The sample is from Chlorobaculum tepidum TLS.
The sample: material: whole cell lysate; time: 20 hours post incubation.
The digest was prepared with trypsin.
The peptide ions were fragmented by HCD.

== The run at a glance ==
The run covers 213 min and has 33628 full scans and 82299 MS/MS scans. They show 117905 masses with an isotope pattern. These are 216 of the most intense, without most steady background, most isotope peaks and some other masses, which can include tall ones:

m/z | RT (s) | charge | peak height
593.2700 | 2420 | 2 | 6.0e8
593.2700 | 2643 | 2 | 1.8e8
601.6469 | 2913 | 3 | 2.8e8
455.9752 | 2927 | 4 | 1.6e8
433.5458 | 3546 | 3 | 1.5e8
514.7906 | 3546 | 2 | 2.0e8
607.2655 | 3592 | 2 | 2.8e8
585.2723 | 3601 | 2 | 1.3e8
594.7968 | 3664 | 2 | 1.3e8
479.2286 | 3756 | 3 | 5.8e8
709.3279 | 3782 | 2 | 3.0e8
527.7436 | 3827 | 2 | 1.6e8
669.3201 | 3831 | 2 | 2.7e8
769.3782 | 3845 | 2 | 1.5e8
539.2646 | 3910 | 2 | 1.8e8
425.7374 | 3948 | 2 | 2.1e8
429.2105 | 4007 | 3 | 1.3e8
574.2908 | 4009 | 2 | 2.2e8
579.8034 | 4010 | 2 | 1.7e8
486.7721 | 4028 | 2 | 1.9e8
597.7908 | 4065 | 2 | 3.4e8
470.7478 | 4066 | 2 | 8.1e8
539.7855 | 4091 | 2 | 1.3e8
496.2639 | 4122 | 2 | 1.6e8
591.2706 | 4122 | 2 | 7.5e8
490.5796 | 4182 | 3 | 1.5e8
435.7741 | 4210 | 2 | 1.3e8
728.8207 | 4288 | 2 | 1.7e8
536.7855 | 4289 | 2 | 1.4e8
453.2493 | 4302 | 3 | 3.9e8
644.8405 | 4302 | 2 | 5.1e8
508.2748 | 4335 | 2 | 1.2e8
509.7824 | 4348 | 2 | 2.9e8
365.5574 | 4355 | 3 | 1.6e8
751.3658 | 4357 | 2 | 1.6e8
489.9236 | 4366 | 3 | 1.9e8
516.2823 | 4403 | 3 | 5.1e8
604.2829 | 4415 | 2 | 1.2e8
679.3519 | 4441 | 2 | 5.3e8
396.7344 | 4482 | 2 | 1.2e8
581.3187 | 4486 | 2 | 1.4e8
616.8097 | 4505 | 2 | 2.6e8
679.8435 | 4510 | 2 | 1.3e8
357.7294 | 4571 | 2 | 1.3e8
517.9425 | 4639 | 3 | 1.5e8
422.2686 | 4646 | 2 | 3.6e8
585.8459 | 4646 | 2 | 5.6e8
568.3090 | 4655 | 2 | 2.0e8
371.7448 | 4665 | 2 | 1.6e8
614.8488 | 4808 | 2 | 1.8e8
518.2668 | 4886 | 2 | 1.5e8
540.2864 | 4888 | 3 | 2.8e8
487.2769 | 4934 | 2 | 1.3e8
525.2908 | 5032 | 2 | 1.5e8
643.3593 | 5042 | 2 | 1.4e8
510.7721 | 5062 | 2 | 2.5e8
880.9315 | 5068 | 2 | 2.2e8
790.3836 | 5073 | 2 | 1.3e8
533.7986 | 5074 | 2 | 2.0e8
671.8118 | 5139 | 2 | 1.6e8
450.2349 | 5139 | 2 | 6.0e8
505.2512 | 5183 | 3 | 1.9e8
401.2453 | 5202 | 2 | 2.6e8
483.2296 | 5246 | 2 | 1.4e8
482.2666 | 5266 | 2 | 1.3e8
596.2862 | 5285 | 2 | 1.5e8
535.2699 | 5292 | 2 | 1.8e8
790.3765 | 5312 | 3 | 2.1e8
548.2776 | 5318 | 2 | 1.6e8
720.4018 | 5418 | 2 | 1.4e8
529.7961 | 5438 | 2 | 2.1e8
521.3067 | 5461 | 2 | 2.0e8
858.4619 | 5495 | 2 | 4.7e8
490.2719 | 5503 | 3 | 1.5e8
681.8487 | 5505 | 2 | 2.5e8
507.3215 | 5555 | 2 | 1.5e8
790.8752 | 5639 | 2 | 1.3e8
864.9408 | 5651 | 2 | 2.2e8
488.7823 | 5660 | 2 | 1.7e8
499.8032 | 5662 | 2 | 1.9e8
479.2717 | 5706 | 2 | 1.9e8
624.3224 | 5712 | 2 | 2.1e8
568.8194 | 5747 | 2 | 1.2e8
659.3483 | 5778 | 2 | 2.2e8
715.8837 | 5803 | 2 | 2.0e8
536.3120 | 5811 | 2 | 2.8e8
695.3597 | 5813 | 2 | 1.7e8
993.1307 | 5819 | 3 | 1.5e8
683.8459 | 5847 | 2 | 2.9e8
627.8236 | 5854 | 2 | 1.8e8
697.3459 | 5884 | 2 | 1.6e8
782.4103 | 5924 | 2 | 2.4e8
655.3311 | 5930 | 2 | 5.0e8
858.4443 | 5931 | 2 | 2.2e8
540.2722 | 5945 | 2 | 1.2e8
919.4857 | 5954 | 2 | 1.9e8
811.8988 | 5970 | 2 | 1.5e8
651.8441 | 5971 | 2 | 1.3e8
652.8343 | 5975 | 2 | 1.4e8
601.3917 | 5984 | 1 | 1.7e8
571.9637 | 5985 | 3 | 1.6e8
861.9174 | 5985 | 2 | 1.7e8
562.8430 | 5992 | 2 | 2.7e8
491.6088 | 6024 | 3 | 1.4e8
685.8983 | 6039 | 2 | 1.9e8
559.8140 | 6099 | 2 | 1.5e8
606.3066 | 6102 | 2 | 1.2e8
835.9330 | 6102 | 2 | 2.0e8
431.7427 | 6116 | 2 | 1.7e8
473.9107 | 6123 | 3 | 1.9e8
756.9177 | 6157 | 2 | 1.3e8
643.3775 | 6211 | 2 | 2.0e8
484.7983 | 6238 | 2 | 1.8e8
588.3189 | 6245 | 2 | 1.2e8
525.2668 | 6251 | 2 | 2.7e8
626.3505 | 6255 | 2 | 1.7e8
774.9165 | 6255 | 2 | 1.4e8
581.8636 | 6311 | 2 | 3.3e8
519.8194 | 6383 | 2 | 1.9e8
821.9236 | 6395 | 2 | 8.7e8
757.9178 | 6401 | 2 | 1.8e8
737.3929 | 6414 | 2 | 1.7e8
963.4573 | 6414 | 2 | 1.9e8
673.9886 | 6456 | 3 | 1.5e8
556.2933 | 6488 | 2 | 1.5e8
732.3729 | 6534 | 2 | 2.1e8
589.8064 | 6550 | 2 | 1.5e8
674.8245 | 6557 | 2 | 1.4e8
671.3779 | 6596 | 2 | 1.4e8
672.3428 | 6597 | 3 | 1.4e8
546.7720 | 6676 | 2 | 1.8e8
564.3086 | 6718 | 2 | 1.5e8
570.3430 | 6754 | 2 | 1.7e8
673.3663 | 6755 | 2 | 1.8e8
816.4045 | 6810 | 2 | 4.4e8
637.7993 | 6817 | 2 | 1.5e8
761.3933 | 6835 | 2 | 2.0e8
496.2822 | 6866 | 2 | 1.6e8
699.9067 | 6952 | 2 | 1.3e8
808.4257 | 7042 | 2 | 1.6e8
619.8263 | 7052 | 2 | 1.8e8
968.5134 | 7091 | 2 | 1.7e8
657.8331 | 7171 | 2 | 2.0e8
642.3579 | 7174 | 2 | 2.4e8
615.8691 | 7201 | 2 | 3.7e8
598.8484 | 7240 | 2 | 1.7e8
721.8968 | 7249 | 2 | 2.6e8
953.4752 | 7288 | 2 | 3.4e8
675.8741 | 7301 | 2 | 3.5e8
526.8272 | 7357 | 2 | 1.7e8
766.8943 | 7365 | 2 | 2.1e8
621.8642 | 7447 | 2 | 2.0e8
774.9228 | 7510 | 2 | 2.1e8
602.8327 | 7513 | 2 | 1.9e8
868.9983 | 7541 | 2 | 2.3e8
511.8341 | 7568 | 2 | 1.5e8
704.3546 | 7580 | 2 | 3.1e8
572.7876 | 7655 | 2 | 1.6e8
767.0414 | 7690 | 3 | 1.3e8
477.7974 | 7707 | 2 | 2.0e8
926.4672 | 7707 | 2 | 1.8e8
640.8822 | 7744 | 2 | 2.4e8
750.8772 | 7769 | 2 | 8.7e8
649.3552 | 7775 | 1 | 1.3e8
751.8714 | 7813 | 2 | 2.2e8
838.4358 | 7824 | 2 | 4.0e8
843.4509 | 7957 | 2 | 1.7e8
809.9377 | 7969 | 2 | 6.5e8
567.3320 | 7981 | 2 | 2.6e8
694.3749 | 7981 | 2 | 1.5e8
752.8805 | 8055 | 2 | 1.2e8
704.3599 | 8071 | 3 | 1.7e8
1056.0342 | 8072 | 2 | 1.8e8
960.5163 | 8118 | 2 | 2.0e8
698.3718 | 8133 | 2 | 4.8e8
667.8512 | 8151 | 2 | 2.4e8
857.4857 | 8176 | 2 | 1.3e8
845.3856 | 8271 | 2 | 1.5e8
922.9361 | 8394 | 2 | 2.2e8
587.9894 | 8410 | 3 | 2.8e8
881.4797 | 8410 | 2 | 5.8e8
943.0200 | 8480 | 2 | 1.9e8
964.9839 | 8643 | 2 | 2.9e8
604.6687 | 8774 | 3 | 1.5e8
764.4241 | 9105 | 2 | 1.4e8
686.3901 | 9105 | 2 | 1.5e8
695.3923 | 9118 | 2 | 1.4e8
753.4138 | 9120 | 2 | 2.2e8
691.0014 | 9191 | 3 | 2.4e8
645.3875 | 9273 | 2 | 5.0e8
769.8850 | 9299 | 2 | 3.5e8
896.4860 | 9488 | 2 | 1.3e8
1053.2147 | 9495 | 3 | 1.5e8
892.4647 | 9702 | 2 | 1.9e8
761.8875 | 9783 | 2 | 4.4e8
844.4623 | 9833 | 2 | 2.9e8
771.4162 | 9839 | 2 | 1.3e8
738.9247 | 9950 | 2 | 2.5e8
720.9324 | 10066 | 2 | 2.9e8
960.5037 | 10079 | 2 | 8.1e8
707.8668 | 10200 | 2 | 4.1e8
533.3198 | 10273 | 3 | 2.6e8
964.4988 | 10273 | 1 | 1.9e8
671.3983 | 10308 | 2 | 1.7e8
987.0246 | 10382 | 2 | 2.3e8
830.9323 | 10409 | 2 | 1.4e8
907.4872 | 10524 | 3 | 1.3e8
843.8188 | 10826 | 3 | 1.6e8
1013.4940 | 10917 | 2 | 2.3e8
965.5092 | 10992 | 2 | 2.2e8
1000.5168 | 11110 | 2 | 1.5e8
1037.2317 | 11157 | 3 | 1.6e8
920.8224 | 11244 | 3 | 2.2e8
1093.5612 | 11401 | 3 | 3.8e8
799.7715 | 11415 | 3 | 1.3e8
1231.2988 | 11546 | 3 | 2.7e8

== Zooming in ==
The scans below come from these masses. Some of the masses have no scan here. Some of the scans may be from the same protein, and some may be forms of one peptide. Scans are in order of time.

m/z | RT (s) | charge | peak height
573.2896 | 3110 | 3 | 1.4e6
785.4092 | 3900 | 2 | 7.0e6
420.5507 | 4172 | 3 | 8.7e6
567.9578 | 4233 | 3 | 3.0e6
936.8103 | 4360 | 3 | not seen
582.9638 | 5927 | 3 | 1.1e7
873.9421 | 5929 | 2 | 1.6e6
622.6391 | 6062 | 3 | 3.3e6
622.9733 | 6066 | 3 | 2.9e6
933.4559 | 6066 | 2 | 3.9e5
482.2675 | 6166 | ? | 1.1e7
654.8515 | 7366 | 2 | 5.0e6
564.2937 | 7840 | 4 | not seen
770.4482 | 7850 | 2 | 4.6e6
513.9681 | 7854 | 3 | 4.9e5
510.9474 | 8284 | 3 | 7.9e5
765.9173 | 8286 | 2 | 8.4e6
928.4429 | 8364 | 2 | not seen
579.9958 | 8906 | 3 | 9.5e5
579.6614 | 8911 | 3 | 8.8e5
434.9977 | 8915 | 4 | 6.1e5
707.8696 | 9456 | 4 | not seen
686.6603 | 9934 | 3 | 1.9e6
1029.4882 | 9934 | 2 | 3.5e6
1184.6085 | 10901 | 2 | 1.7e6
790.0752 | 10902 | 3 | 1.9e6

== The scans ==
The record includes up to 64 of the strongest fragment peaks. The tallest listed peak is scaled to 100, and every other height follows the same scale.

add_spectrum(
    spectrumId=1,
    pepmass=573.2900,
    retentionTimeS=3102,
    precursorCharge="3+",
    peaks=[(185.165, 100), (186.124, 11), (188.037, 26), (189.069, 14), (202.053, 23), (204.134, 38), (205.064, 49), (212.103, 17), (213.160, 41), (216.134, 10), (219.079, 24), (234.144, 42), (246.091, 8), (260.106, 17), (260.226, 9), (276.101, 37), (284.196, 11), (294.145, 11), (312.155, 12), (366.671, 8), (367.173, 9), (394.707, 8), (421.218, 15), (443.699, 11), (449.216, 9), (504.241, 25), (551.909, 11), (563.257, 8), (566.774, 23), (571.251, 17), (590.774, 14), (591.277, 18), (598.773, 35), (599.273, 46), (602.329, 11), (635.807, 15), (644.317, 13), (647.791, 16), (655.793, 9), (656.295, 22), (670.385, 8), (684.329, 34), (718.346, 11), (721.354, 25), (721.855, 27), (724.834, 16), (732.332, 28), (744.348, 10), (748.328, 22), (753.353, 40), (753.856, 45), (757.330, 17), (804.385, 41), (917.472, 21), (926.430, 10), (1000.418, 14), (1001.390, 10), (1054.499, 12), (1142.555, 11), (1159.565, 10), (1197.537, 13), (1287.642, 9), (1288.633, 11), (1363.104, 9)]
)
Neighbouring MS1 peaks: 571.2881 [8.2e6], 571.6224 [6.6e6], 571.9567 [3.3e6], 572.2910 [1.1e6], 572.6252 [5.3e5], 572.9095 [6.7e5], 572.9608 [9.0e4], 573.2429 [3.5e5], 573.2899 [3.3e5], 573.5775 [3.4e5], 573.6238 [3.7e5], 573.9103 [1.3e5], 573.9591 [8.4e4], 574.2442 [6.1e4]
Peaks accounted for: a2 (185.165); b2 (213.160); y2-H2O (216.134); y2 (234.144); b3 (284.196); y5 (602.329); y11-NH3++ (635.807); y11++ (644.317); b6-NH3 (656.295); y13-CH4SO++ (721.354); y13-CH4SO++ iso1 (721.855); y13-H2O++ (744.348); y13++ (753.353); y13++ iso1 (753.856); y7 (804.385); y8 (917.472); y10-NH3 (1142.555); y10 (1159.565); y11 (1287.642)
Top hit: LVAM[Oxidation]QNQLSDRPDSK
Confidence: very high
Protein: Helicase HerA central domain-containing protein (CT1094, Q8KDF6)
Probable second peptide in the scan: GM[Oxidation]AMNPVDHPM[Oxidation]GGGEGK, 3+, precursor 572.91. Ions: y2 (204.134); b2 (205.064); b3 (276.101); y6 (504.241); y8 (748.328); y10 (1000.418)

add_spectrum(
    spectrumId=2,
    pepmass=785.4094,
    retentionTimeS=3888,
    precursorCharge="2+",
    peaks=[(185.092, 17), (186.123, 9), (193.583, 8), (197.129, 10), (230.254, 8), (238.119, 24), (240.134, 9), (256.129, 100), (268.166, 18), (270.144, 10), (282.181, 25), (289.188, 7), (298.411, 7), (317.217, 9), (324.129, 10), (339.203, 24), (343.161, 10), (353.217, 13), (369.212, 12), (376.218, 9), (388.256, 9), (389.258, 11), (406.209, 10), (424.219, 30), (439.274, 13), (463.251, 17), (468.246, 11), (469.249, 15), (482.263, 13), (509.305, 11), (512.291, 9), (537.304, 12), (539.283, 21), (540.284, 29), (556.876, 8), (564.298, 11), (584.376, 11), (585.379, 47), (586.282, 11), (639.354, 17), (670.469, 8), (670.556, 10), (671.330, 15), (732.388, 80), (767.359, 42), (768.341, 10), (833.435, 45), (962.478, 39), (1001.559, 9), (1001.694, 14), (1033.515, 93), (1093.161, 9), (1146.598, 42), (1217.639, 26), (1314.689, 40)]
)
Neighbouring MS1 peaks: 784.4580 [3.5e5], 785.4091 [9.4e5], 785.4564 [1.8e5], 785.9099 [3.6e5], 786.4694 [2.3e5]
Peaks accounted for: internal SP (185.092); b3-H2O (238.119); b3 (256.129); internal TPA (270.144); internal PAI (282.181); y3 (289.188); internal PAIA (353.217); internal SPAI (369.212); y4 (376.218); b5-H2O (406.209); b5 (424.219); y5 (463.251); internal PAIAE (482.263); a6 (509.305); b6 (537.304); y6 (564.298); y8 (732.388); y9 (833.435); y10 (962.478); y11 (1033.515); y12 (1146.598); y13 (1217.639); y14 (1314.689)
Top hit: PASPAIAETPATSSAAK
Confidence: very high
Protein: Helicase HerA central domain-containing protein (CT1094, Q8KDF6)

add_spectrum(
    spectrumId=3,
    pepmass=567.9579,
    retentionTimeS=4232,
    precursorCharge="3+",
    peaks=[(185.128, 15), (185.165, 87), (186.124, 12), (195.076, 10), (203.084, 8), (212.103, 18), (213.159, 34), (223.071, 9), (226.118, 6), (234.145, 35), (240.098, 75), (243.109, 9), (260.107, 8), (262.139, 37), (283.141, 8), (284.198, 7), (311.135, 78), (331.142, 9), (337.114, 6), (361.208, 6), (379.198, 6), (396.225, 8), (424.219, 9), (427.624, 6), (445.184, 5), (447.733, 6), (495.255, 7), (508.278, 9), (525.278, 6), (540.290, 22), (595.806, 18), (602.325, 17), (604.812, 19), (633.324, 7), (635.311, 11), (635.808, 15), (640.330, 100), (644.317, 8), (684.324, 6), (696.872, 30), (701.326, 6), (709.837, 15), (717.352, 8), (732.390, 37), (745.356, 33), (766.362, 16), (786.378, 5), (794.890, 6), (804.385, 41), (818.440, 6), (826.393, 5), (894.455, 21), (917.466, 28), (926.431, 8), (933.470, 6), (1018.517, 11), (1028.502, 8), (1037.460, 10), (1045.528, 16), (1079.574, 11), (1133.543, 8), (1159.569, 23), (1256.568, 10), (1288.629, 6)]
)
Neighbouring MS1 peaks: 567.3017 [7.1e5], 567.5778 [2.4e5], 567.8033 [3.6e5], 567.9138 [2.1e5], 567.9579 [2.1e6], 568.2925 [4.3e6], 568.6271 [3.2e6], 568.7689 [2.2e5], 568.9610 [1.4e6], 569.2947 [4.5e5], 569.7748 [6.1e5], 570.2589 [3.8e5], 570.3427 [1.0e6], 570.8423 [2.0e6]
Against scan 1, the neutral mass is about 16.00 Da lighter. Recurring here: that scan's b2, b3, y2, y5, y7, y8, y10 and y11++. Moved by the same mass, divided by the ion's charge: that scan's y13++ to 745.356.
Peaks accounted for: a2 (185.165); b2 (213.159); y2 (234.145); b3 (284.198); internal AMQ (331.142); internal AMQN (445.184); y5 (602.325); y11-H2O++ (635.311); y11-NH3++ (635.808); y11++ (644.317); y12-NH3++ (701.326); y12++ (709.837); y6 (717.352); y13++ (745.356); y7-H2O (786.378); y14++ (794.890); y7 (804.385); y8 (917.466); y9-NH3 (1028.502); y9 (1045.528); y10 (1159.569)
Top hit: LVAMQNQLSDRPDSK
Confidence: very high
Protein: Helicase HerA central domain-containing protein (CT1094, Q8KDF6)

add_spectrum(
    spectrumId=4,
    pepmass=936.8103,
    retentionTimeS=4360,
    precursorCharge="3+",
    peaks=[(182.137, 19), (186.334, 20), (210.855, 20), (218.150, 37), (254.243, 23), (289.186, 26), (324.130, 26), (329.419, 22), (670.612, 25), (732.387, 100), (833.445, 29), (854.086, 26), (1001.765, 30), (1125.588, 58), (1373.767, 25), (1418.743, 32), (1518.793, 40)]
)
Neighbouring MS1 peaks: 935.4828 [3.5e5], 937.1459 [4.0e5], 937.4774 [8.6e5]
Peaks accounted for: y2 (218.150); y3 (289.186); y8 (732.387); y24++ (1125.588)
Top hit: NGSTAQPATASPRPASPAIAETPATSSAAK
Confidence: low
Protein: Helicase HerA central domain-containing protein (CT1094, Q8KDF6), if the peptide is right

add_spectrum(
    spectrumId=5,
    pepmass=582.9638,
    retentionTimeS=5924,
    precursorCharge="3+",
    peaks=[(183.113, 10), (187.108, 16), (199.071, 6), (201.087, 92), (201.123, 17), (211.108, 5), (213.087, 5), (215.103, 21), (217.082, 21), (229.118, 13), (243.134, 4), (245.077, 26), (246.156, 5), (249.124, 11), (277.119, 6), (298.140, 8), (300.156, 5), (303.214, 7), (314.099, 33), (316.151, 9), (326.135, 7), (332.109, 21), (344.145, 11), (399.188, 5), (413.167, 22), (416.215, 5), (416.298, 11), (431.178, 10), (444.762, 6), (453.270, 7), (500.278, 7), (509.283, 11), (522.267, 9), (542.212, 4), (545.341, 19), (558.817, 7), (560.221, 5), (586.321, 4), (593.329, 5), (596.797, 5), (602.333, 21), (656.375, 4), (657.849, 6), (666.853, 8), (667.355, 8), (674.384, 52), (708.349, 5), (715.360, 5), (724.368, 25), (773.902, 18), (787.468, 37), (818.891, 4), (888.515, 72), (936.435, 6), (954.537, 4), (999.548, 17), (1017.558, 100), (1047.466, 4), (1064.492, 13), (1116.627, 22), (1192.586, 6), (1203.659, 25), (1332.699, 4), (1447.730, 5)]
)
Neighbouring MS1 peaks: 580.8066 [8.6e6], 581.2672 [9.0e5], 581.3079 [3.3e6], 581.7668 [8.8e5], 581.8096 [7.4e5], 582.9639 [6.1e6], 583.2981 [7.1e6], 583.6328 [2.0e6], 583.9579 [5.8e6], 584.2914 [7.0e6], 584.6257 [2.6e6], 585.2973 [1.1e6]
Peaks accounted for: internal SV (187.108); internal ES-H2O (199.071); b2 (201.087); internal VD (215.103); internal ES (217.082); internal IE (243.134); internal DE (245.077); b3 (300.156); y2 (303.214); internal DES-H2O (314.099); internal EVD-H2O (326.135); internal DES (332.109); internal EVD (344.145); y3 (416.298); internal VDES (431.178); y7++ (444.762); y8-H2O++ (500.278); y8++ (509.283); y4 (545.341); y9++ (558.817); y10-H2O++ (593.329); y10++ (602.333); y5-H2O (656.375); y11-H2O++ (657.849); y11++ (666.853); y11++ iso1 (667.355); y5 (674.384); y12-H2O++ (715.360); y12++ (724.368); y13++ (773.902); y6 (787.468); y7 (888.515); y8-H2O (999.548); y8 (1017.558); y9 (1116.627); y10 (1203.659); y11 (1332.699); y12 (1447.730)
Top hit: AEVDESVETIEELKR
Confidence: very high
Protein: Helicase HerA central domain-containing protein (CT1094, Q8KDF6)
Probable second peptide in the scan: IDSEIKQNNWFEAR, 3+, precursor 583.96. Ions: b2 (229.118); y2 (246.156); b3 (316.151); y4 (522.267); y5 (708.349); y7 (936.435); y8 (1064.492); y9 (1192.586)

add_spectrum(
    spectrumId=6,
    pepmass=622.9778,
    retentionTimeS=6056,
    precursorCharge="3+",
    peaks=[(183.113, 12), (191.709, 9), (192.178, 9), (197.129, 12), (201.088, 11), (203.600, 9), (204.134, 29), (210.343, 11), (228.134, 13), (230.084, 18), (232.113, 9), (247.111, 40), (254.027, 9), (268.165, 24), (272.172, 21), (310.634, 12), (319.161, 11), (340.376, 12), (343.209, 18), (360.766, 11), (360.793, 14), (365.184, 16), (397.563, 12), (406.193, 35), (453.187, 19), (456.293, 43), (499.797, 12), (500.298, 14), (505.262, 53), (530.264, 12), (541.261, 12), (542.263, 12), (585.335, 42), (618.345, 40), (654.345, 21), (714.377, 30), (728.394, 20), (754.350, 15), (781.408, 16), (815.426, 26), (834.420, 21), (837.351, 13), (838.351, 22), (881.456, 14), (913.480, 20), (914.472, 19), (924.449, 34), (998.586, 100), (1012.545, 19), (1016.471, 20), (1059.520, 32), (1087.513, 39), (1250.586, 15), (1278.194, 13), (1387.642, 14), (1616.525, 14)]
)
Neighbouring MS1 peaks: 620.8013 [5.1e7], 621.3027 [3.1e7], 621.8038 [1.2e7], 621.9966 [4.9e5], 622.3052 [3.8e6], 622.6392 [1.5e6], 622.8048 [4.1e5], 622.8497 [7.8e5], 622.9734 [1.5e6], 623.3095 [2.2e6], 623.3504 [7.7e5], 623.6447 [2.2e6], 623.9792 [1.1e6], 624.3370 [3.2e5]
Peaks accounted for: y2 (272.172); y3 (343.209); b3 (453.187); y4 (456.293); y5 (585.335); y6 (714.377); y7 (815.426); b7 (837.351); b7 iso1 (838.351)
Top hit: WEHPESALTTEEIAPR selected as M+1
Confidence: high
Protein: Helicase HerA central domain-containing protein (CT1094, Q8KDF6)

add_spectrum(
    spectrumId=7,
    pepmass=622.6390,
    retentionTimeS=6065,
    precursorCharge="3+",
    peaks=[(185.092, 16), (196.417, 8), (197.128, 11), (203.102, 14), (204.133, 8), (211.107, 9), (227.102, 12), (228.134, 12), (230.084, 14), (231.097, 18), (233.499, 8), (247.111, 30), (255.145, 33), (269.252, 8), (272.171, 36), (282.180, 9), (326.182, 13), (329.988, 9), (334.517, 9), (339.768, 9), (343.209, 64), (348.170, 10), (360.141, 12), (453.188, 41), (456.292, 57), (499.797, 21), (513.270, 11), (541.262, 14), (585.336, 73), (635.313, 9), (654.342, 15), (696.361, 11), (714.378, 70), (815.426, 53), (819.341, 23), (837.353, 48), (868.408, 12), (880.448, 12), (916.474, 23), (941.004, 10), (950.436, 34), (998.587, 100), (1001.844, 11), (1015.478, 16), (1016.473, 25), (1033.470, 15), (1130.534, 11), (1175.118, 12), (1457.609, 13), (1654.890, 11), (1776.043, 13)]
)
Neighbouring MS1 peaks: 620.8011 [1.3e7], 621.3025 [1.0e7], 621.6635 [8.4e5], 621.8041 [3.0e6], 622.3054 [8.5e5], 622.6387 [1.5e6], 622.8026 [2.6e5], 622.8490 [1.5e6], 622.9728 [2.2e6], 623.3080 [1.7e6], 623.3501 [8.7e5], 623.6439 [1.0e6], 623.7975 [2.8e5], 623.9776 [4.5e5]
Peaks accounted for: internal TT-H2O (185.092); internal TT (203.102); internal PE (227.102); internal TE (231.097); y2-NH3 (255.145); y2 (272.171); internal IAP (282.180); y3-NH3 (326.182); y3 (343.209); internal TEE (360.141); b3 (453.188); y4 (456.292); y5 (585.336); y6-H2O (696.361); y6 (714.378); y7 (815.426); b7-H2O (819.341); b7 (837.353); y8 (916.474); b8 (950.436); b9-H2O (1033.470)
Top hit: WEHPESALTTEEIAPR
Confidence: very high
Protein: Helicase HerA central domain-containing protein (CT1094, Q8KDF6)

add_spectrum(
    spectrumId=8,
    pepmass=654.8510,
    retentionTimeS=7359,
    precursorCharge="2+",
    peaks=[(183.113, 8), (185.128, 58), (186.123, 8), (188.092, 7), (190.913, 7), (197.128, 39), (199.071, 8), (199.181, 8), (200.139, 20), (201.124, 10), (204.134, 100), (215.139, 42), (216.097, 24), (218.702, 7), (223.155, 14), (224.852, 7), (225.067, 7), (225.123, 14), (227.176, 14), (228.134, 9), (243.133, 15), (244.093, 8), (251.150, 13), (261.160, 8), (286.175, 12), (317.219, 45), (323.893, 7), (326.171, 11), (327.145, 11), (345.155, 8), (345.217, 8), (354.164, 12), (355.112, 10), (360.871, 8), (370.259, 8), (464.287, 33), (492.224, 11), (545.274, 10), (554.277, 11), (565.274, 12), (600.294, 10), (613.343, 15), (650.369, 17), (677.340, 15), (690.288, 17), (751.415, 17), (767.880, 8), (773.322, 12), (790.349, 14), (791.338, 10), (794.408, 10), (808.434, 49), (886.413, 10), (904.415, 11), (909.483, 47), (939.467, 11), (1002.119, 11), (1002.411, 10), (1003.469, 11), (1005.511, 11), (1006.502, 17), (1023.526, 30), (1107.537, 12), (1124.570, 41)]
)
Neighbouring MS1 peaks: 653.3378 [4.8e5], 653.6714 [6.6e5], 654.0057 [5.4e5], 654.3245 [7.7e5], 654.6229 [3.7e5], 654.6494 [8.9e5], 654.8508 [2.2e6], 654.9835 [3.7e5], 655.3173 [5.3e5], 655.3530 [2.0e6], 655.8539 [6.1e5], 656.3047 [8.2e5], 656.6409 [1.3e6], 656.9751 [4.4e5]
Peaks accounted for: b2 (185.128); y2-H2O (186.123); internal LT-H2O (197.128); y2 (204.134); internal LT (215.139); internal TN (216.097); internal FI (261.160); b3 (286.175); y3 (317.219); internal GTW-H2O (327.145); internal GTW (345.155); y4 (464.287); internal GTWF (492.224); y10-NH3++ (554.277); y5 (650.369); y6 (751.415); y7 (808.434); y8 (909.483); y9-H2O (1005.511); y9-NH3 (1006.502); y9 (1023.526); y10-NH3 (1107.537); y10 (1124.570)
Top hit: ALTNTGTWFIGK
Confidence: very high
Protein: Helicase HerA central domain-containing protein (CT1094, Q8KDF6)

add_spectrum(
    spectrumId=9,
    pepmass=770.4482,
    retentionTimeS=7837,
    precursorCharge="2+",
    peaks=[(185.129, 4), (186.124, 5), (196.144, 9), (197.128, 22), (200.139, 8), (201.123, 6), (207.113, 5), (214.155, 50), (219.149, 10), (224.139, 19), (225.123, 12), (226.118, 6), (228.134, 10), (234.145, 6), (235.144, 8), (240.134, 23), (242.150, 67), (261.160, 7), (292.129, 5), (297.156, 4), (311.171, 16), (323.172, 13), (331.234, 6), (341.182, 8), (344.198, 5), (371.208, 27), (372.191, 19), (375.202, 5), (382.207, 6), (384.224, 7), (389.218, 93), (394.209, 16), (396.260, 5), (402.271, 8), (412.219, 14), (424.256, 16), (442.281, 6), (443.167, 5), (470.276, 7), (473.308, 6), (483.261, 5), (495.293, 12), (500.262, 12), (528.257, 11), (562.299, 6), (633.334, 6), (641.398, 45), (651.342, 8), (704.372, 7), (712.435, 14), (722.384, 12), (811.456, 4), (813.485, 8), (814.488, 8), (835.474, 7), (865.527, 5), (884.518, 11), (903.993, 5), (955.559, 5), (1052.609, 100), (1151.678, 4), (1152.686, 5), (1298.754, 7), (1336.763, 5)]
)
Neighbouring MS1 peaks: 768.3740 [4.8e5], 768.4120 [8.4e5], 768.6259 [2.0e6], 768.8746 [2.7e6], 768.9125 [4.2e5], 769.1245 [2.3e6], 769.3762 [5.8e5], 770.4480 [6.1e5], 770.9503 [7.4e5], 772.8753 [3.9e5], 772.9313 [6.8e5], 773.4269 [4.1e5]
Peaks accounted for: internal AL (185.129); internal VP (197.128); y2-H2O (200.139); y2-NH3 (201.123); a2 (214.155); b2-H2O (224.139); b2-NH3 (225.123); internal PAA (240.134); b2 (242.150); internal LF (261.160); internal APAA (311.171); y3 (331.234); internal PAAT (341.182); internal FVP (344.198); b3-H2O (371.208); b3-NH3 (372.191); b3 (389.218); y4 (402.271); internal PAATA (412.219); internal PAAAL (424.256); b4-H2O (470.276); y5 (473.308); internal PAAALA (495.293); y7 (641.398); y8 (712.435); y9 (813.485); y9 iso1 (814.488); y10 (884.518); y11 (955.559); y12 (1052.609); y13 (1151.678); y13 iso1 (1152.686); y14 (1298.754)
Top hit: QLFVPAATAPAAALAK
Confidence: very high
Protein: Helicase HerA central domain-containing protein (CT1094, Q8KDF6)

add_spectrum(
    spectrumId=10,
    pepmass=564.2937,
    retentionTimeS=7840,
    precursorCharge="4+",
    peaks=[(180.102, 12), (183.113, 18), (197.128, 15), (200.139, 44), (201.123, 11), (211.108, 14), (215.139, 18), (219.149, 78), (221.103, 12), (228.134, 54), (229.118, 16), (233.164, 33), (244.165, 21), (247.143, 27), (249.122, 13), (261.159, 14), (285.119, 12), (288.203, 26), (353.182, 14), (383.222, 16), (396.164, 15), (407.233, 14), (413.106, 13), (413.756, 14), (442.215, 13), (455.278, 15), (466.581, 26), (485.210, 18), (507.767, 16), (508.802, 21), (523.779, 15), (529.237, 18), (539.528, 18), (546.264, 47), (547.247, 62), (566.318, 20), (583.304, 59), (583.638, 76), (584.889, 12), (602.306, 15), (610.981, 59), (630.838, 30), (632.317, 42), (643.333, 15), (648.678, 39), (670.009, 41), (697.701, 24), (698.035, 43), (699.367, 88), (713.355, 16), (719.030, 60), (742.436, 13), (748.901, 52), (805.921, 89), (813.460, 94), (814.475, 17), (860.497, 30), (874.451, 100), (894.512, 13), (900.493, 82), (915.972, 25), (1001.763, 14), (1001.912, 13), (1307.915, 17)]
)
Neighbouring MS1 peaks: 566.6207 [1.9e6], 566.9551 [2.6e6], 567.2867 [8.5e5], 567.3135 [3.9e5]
Peaks accounted for: a2 (219.149); b2 (247.143); y11+++ (466.581); y8++ (508.802); y17++++ (539.528); y9++ (566.318); y14+++ (583.304); y14+++ iso1 (583.638); y10++ (630.838); y15+++ (632.317); y16+++ (670.009); y11++ (699.367); y17+++ (719.030); y12++ (748.901); y13++ (805.921); y7 (860.497); y14++ (874.451)
Top hit: VFLM[Oxidation]HNVHEDRPVIFQTR
Confidence: very high
Protein: Helicase HerA central domain-containing protein (CT1094, Q8KDF6)

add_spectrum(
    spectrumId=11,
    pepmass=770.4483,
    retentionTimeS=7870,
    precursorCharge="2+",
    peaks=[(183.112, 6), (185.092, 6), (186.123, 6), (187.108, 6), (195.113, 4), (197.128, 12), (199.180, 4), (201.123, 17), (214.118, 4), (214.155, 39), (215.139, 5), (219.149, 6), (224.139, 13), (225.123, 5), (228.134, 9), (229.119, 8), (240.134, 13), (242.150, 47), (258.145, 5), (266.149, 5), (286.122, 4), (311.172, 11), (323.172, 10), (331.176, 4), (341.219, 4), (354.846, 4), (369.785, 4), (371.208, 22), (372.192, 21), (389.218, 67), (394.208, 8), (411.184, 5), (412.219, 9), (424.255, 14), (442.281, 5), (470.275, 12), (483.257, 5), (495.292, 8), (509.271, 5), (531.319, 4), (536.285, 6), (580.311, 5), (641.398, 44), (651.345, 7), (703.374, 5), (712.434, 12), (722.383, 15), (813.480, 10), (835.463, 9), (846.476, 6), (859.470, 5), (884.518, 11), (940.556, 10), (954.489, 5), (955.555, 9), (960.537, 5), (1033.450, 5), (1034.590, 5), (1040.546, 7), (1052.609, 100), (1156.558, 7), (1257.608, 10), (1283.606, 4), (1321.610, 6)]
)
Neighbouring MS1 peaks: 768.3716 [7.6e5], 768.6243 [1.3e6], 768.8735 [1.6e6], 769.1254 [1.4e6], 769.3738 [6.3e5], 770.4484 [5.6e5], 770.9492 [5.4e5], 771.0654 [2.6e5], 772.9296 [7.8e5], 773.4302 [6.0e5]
Same precursor as scan 9. Recurring here: scan 9's b2, b3, y7, y8, y9, y10, y11 and y12.
Peaks accounted for: internal VP (197.128); y2-NH3 (201.123); internal AAA (214.118); a2 (214.155); b2-H2O (224.139); b2-NH3 (225.123); internal PAA (240.134); b2 (242.150); internal APAA (311.172); b3-H2O (371.208); b3-NH3 (372.192); b3 (389.218); internal PAATA (412.219); internal PAAAL (424.255); b4-H2O (470.275); internal PAAALA (495.292); internal PAATAP (509.271); y7 (641.398); y8 (712.434); y9 (813.480); y10 (884.518); y11 (955.555); y12-H2O (1034.590); y12 (1052.609)
Top hit: QLFVPAATAPAAALAK
Confidence: very high
Protein: Helicase HerA central domain-containing protein (CT1094, Q8KDF6)

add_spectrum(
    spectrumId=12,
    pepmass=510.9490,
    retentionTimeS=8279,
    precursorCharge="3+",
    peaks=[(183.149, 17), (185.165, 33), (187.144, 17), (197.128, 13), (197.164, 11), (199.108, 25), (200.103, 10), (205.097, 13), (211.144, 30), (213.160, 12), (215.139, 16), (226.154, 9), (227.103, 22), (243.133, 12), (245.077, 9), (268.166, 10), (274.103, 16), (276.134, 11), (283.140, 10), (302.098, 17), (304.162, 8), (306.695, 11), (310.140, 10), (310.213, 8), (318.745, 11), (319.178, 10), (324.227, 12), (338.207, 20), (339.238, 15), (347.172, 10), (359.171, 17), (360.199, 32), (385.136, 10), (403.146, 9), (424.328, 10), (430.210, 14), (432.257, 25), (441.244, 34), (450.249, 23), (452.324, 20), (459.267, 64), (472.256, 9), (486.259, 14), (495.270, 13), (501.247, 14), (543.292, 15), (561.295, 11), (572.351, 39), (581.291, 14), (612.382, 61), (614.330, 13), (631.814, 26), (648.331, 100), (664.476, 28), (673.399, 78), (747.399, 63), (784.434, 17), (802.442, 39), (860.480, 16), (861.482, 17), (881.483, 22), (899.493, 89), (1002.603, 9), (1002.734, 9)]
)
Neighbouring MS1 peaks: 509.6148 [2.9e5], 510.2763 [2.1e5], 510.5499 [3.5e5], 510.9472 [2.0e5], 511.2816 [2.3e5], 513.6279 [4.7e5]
Peaks accounted for: b3 (200.103); internal AGF (276.134); a4 (319.178); b4 (347.172); y3 (360.199); y8-H2O++ (441.244); y8++ (450.249); y4 (459.267); b6-H2O (501.247); y5 (572.351); b7-H2O (614.330); y6 (673.399); y7-H2O (784.434); y7 (802.442); y8-H2O (881.483); y8 (899.493)
Top hit: AAGFATLPETLVNAR
Confidence: very high
Protein: Helicase HerA central domain-containing protein (CT1094, Q8KDF6)
Probable second peptide in the scan: VLKPLLLTGDELVSEKER, 4+, precursor 510.55. Ions: b2 (213.160); y2 (304.162); y3 (432.257); y4 (561.295); y5 (648.331); b6 (664.476); y6 (747.399); y7 (860.480)

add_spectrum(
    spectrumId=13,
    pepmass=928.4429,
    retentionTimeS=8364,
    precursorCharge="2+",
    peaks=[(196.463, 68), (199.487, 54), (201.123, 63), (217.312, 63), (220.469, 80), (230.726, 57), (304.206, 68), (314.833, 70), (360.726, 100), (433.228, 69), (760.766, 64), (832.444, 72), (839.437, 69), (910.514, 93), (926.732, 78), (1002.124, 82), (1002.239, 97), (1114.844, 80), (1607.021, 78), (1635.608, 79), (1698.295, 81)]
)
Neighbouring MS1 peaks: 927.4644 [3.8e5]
Peaks accounted for: -
Top hit: no confident match

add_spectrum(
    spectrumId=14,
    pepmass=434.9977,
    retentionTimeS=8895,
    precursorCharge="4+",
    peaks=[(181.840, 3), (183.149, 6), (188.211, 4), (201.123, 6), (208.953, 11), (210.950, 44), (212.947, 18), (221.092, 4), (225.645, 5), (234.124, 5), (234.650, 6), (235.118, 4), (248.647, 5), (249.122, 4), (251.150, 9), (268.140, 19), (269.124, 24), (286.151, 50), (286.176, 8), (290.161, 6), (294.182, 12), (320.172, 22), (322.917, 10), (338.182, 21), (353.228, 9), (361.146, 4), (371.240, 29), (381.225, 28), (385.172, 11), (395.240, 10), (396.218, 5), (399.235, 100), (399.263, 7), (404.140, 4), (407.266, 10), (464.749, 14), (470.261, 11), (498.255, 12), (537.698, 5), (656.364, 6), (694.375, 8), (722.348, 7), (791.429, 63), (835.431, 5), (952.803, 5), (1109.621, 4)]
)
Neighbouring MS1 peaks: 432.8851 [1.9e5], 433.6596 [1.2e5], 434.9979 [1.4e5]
Peaks accounted for: internal LS (201.123); internal HP (235.118); b4++ (248.647); internal IH (251.150); b2-H2O (268.140); b2-NH3 (269.124); b2 (286.151); y2 (294.182); internal SIH-H2O (320.172); internal SIH (338.182); a3 (371.240); b3-H2O (381.225); internal PATD (385.172); y7++ (396.218); b3 (399.235); y3 (407.266); y8++ (464.749); internal PATDL (498.255); y6 (694.375); y7 (791.429)
Top hit: ERLPLSIHPATDLFK
Confidence: very high
Protein: Helicase HerA central domain-containing protein (CT1094, Q8KDF6)

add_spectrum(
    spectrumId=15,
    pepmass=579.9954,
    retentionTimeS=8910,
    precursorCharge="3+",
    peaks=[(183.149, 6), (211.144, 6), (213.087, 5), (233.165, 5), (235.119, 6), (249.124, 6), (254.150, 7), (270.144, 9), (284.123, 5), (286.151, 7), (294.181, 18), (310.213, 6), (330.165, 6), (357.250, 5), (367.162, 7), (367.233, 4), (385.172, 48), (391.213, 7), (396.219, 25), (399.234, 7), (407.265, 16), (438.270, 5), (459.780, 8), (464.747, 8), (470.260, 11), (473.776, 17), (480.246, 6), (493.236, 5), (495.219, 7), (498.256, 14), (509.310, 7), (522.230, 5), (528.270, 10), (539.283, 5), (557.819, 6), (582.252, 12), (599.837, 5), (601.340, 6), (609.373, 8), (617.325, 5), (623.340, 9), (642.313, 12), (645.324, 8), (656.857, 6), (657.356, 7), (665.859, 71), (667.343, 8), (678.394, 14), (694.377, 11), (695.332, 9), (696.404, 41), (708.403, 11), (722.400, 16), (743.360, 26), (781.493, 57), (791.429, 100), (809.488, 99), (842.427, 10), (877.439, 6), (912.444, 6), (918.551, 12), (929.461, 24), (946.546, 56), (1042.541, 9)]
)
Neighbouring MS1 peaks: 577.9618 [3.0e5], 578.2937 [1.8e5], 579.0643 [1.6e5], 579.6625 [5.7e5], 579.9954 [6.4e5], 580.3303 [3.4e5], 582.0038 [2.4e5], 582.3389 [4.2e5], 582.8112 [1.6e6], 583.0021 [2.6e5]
Peaks accounted for: internal LP-CO (183.149); internal LP (211.144); internal HP (235.119); internal PAT (270.144); b2 (286.151); y2 (294.181); internal TDL (330.165); internal PATD (385.172); y7++ (396.219); b3 (399.234); y3 (407.265); y8++ (464.747); b8++ (473.776); internal PATDL (498.256); b10++ (557.819); b11-NH3++ (599.837); b5 (609.373); y5 (623.340); internal PATDLF (645.324); b12-H2O++ (656.857); b12-H2O++ iso1 (657.356); b12++ (665.859); b6-H2O (678.394); y6 (694.377); b6 (696.404); b13++ (722.400); a7 (781.493); y7 (791.429); b7 (809.488); a8 (918.551); b8 (946.546)
Top hit: ERLPLSIHPATDLFK selected as M+1
Confidence: very high
Protein: Helicase HerA central domain-containing protein (CT1094, Q8KDF6)

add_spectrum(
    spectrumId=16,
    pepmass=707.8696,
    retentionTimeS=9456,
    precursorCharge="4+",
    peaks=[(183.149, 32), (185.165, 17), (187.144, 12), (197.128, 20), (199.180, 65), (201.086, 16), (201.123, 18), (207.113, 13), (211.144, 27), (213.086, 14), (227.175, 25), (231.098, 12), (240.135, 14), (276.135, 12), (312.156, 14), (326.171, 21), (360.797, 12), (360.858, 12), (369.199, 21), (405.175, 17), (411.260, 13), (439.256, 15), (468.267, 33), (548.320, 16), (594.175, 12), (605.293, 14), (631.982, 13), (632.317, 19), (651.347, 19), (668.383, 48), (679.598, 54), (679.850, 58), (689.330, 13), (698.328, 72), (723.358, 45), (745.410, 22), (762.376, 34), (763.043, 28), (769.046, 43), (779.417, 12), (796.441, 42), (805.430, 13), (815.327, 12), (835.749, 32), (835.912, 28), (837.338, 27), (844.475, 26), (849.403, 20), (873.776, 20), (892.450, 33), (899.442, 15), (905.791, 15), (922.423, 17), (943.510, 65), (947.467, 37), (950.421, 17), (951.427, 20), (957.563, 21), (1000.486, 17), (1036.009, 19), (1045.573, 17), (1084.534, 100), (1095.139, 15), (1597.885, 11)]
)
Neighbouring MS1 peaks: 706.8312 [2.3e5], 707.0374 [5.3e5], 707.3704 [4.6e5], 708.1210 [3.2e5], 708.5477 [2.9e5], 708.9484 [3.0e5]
Peaks accounted for: a2 (183.149); b2 (211.144); b4 (411.260); internal PLSIH (548.320); y10++ (605.293); y5 (651.347); y24++++ (679.598); y24++++ iso1 (679.850); y12-H2O++ (689.330); y12++ (698.328); y19+++ (723.358); y13++ (762.376); y20+++ (769.046); y22+++ (835.749); y14++ (835.912); y15++ (892.450); y24+++ (905.791); y17++ (1000.486); y18++ (1036.009); b10 (1045.573); y19++ (1084.534)
Top hit: LPLSIHPATDLFKGEGESERDFTIR
Confidence: very high
Protein: Helicase HerA central domain-containing protein (CT1094, Q8KDF6)

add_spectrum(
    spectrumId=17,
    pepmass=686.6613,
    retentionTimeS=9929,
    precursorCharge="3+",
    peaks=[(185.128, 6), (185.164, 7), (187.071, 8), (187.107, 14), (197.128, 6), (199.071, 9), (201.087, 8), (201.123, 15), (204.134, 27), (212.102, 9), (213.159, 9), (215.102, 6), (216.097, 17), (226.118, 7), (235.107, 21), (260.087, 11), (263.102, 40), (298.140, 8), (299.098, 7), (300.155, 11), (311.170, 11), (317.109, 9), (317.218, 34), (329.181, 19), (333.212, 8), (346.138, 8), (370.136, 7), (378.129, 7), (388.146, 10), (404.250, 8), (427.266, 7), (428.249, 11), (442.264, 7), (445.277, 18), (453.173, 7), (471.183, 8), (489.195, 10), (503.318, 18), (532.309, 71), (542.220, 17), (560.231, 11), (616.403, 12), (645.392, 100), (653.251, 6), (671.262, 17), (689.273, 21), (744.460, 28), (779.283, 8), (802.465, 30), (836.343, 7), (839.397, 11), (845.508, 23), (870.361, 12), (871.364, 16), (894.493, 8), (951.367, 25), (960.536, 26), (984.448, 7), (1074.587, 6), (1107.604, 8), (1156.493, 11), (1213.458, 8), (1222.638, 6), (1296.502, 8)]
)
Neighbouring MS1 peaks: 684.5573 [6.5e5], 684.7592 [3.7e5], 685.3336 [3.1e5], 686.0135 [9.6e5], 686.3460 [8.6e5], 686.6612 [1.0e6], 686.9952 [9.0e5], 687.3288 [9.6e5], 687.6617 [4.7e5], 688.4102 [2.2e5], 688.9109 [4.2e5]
Peaks accounted for: internal VI-CO (185.164); internal DA (187.071); y2-NH3 (187.107); internal AE (201.087); internal TV (201.123); y2 (204.134); b3-H2O (212.102); internal VI (213.159); internal SQ (216.097); internal FD-CO (235.107); internal FD (263.102); internal ISQ-H2O (311.170); internal GGSD (317.109); y3 (317.218); internal ISQ (329.181); internal DFD (378.129); y4-H2O (427.266); y4-NH3 (428.249); internal ISQL (442.264); y4 (445.277); b6-H2O (471.183); b6 (489.195); y5 (532.309); b7-H2O (542.220); b7 (560.231); y6 (645.392); b8-H2O (671.262); b8 (689.273); y7 (744.460); b9 (836.343); y8 (845.508); b10 (951.367); y9 (960.536); y10 (1107.604); b12 (1213.458); y11 (1222.638); b13-H2O (1296.502)
Top hit: TAGGSDAEFDFDTVISQLGK
Confidence: very high
Protein: Helicase HerA central domain-containing protein (CT1094, Q8KDF6)
Probable second peptide in the scan: SGDYDKGFIDGVDAIVASVK, 3+, precursor 686.01. Ions: b3 (260.087); y3 (333.212); y4 (404.250); y5 (503.318); y6 (616.403); y8 (802.465); b8 (870.361)

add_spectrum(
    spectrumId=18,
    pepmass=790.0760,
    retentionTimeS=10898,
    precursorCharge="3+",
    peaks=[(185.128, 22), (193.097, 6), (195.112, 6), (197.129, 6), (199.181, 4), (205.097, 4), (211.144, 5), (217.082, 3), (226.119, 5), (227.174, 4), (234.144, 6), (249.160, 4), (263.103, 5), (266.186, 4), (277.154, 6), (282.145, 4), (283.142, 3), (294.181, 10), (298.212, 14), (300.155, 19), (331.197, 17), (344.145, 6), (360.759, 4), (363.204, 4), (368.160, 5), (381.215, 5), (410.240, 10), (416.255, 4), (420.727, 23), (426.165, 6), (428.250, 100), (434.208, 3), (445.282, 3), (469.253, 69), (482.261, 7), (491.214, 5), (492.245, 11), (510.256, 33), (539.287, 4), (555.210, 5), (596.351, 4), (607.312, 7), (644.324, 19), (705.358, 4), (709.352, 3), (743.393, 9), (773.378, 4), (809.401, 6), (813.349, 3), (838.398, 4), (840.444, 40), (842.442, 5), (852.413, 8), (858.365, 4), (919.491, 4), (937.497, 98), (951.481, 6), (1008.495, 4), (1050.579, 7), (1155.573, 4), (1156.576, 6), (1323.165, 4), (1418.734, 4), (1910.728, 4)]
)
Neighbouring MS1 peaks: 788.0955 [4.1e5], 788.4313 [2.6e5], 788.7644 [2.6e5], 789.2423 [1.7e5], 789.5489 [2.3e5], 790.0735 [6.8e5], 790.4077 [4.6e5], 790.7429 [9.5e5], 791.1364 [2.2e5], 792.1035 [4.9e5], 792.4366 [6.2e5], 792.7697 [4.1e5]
Peaks accounted for: b2 (185.128); internal PP (195.112); internal PV (197.129); internal LL-CO (199.181); internal FG (205.097); internal LP (211.144); internal SE (217.082); internal LL (227.174); y2 (234.144); internal LY-CO (249.160); internal FD (263.103); internal LY (277.154); internal PPS (282.145); internal PPV (294.181); b3 (298.212); y3 (331.197); internal DEV (344.145); internal FGY (368.160); internal PPVS (381.215); y4-H2O (410.240); y8++ (420.727); internal YFD (426.165); y4 (428.250); y9++ (469.253); internal FDEV (491.214); internal PPVSE (510.256); y5-H2O (539.287); internal YFDE (555.210); internal PPVSEP (607.312); y6 (644.324); b6-H2O (705.358); y7 (743.393); y8 (840.444); b7 (852.413); y9-H2O (919.491); y9 (937.497); b8 (951.481); y10 (1050.579); b10 (1155.573); b10 iso1 (1156.576)
Top hit: ALLYFDEVFGYLPPVSEPPSK
Confidence: very high
Protein: Helicase HerA central domain-containing protein (CT1094, Q8KDF6)

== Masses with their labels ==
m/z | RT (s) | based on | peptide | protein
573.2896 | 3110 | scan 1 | LVAM[Oxidation]QNQLSDRPDSK | Helicase HerA central domain-containing protein (Q8KDF6)
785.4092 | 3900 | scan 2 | PASPAIAETPATSSAAK | Helicase HerA central domain-containing protein (Q8KDF6)
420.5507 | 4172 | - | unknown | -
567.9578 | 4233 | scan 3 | LVAMQNQLSDRPDSK | Helicase HerA central domain-containing protein (Q8KDF6)
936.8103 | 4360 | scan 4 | NGSTAQPATASPRPASPAIAETPATSSAAK (uncertain) | Helicase HerA central domain-containing protein (Q8KDF6), if the peptide is right
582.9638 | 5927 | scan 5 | AEVDESVETIEELKR | Helicase HerA central domain-containing protein (Q8KDF6)
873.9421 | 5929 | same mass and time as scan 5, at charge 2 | AEVDESVETIEELKR | Helicase HerA central domain-containing protein (Q8KDF6)
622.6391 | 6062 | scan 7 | WEHPESALTTEEIAPR | Helicase HerA central domain-containing protein (Q8KDF6)
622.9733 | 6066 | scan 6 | WEHPESALTTEEIAPR selected as M+1 | Helicase HerA central domain-containing protein (Q8KDF6)
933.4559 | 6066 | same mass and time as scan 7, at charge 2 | WEHPESALTTEEIAPR | Helicase HerA central domain-containing protein (Q8KDF6)
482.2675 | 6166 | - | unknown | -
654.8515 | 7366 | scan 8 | ALTNTGTWFIGK | Helicase HerA central domain-containing protein (Q8KDF6)
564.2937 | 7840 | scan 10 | VFLM[Oxidation]HNVHEDRPVIFQTR | Helicase HerA central domain-containing protein (Q8KDF6)
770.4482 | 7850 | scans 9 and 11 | QLFVPAATAPAAALAK | Helicase HerA central domain-containing protein (Q8KDF6)
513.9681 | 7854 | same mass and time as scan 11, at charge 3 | QLFVPAATAPAAALAK | Helicase HerA central domain-containing protein (Q8KDF6)
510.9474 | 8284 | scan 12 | AAGFATLPETLVNAR | Helicase HerA central domain-containing protein (Q8KDF6)
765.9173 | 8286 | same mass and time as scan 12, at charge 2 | AAGFATLPETLVNAR | Helicase HerA central domain-containing protein (Q8KDF6)
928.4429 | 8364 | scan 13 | unknown | -
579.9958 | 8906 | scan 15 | ERLPLSIHPATDLFK selected as M+1 | Helicase HerA central domain-containing protein (Q8KDF6)
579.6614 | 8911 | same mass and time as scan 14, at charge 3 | ERLPLSIHPATDLFK | Helicase HerA central domain-containing protein (Q8KDF6)
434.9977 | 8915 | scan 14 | ERLPLSIHPATDLFK | Helicase HerA central domain-containing protein (Q8KDF6)
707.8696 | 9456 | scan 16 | LPLSIHPATDLFKGEGESERDFTIR | Helicase HerA central domain-containing protein (Q8KDF6)
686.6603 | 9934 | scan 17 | TAGGSDAEFDFDTVISQLGK | Helicase HerA central domain-containing protein (Q8KDF6)
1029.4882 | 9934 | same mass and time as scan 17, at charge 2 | TAGGSDAEFDFDTVISQLGK | Helicase HerA central domain-containing protein (Q8KDF6)
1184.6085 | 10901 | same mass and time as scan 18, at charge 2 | ALLYFDEVFGYLPPVSEPPSK | Helicase HerA central domain-containing protein (Q8KDF6)
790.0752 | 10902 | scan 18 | ALLYFDEVFGYLPPVSEPPSK | Helicase HerA central domain-containing protein (Q8KDF6)

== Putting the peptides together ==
- Scans 1, 2, 3, 5, 6, 7, 8, 9, 10, 11, 12, 14, 15, 16, 17 and 18: 12 peptides of Helicase HerA central domain-containing protein (CT1094, Q8KDF6). These scans cover residues 329-349, 380-391, 411-430, 432-449, 486-502, 523-538, 597-626, 643-669, 757-771 and 791-806 of its 847 residues. Scan 4 may belong here too.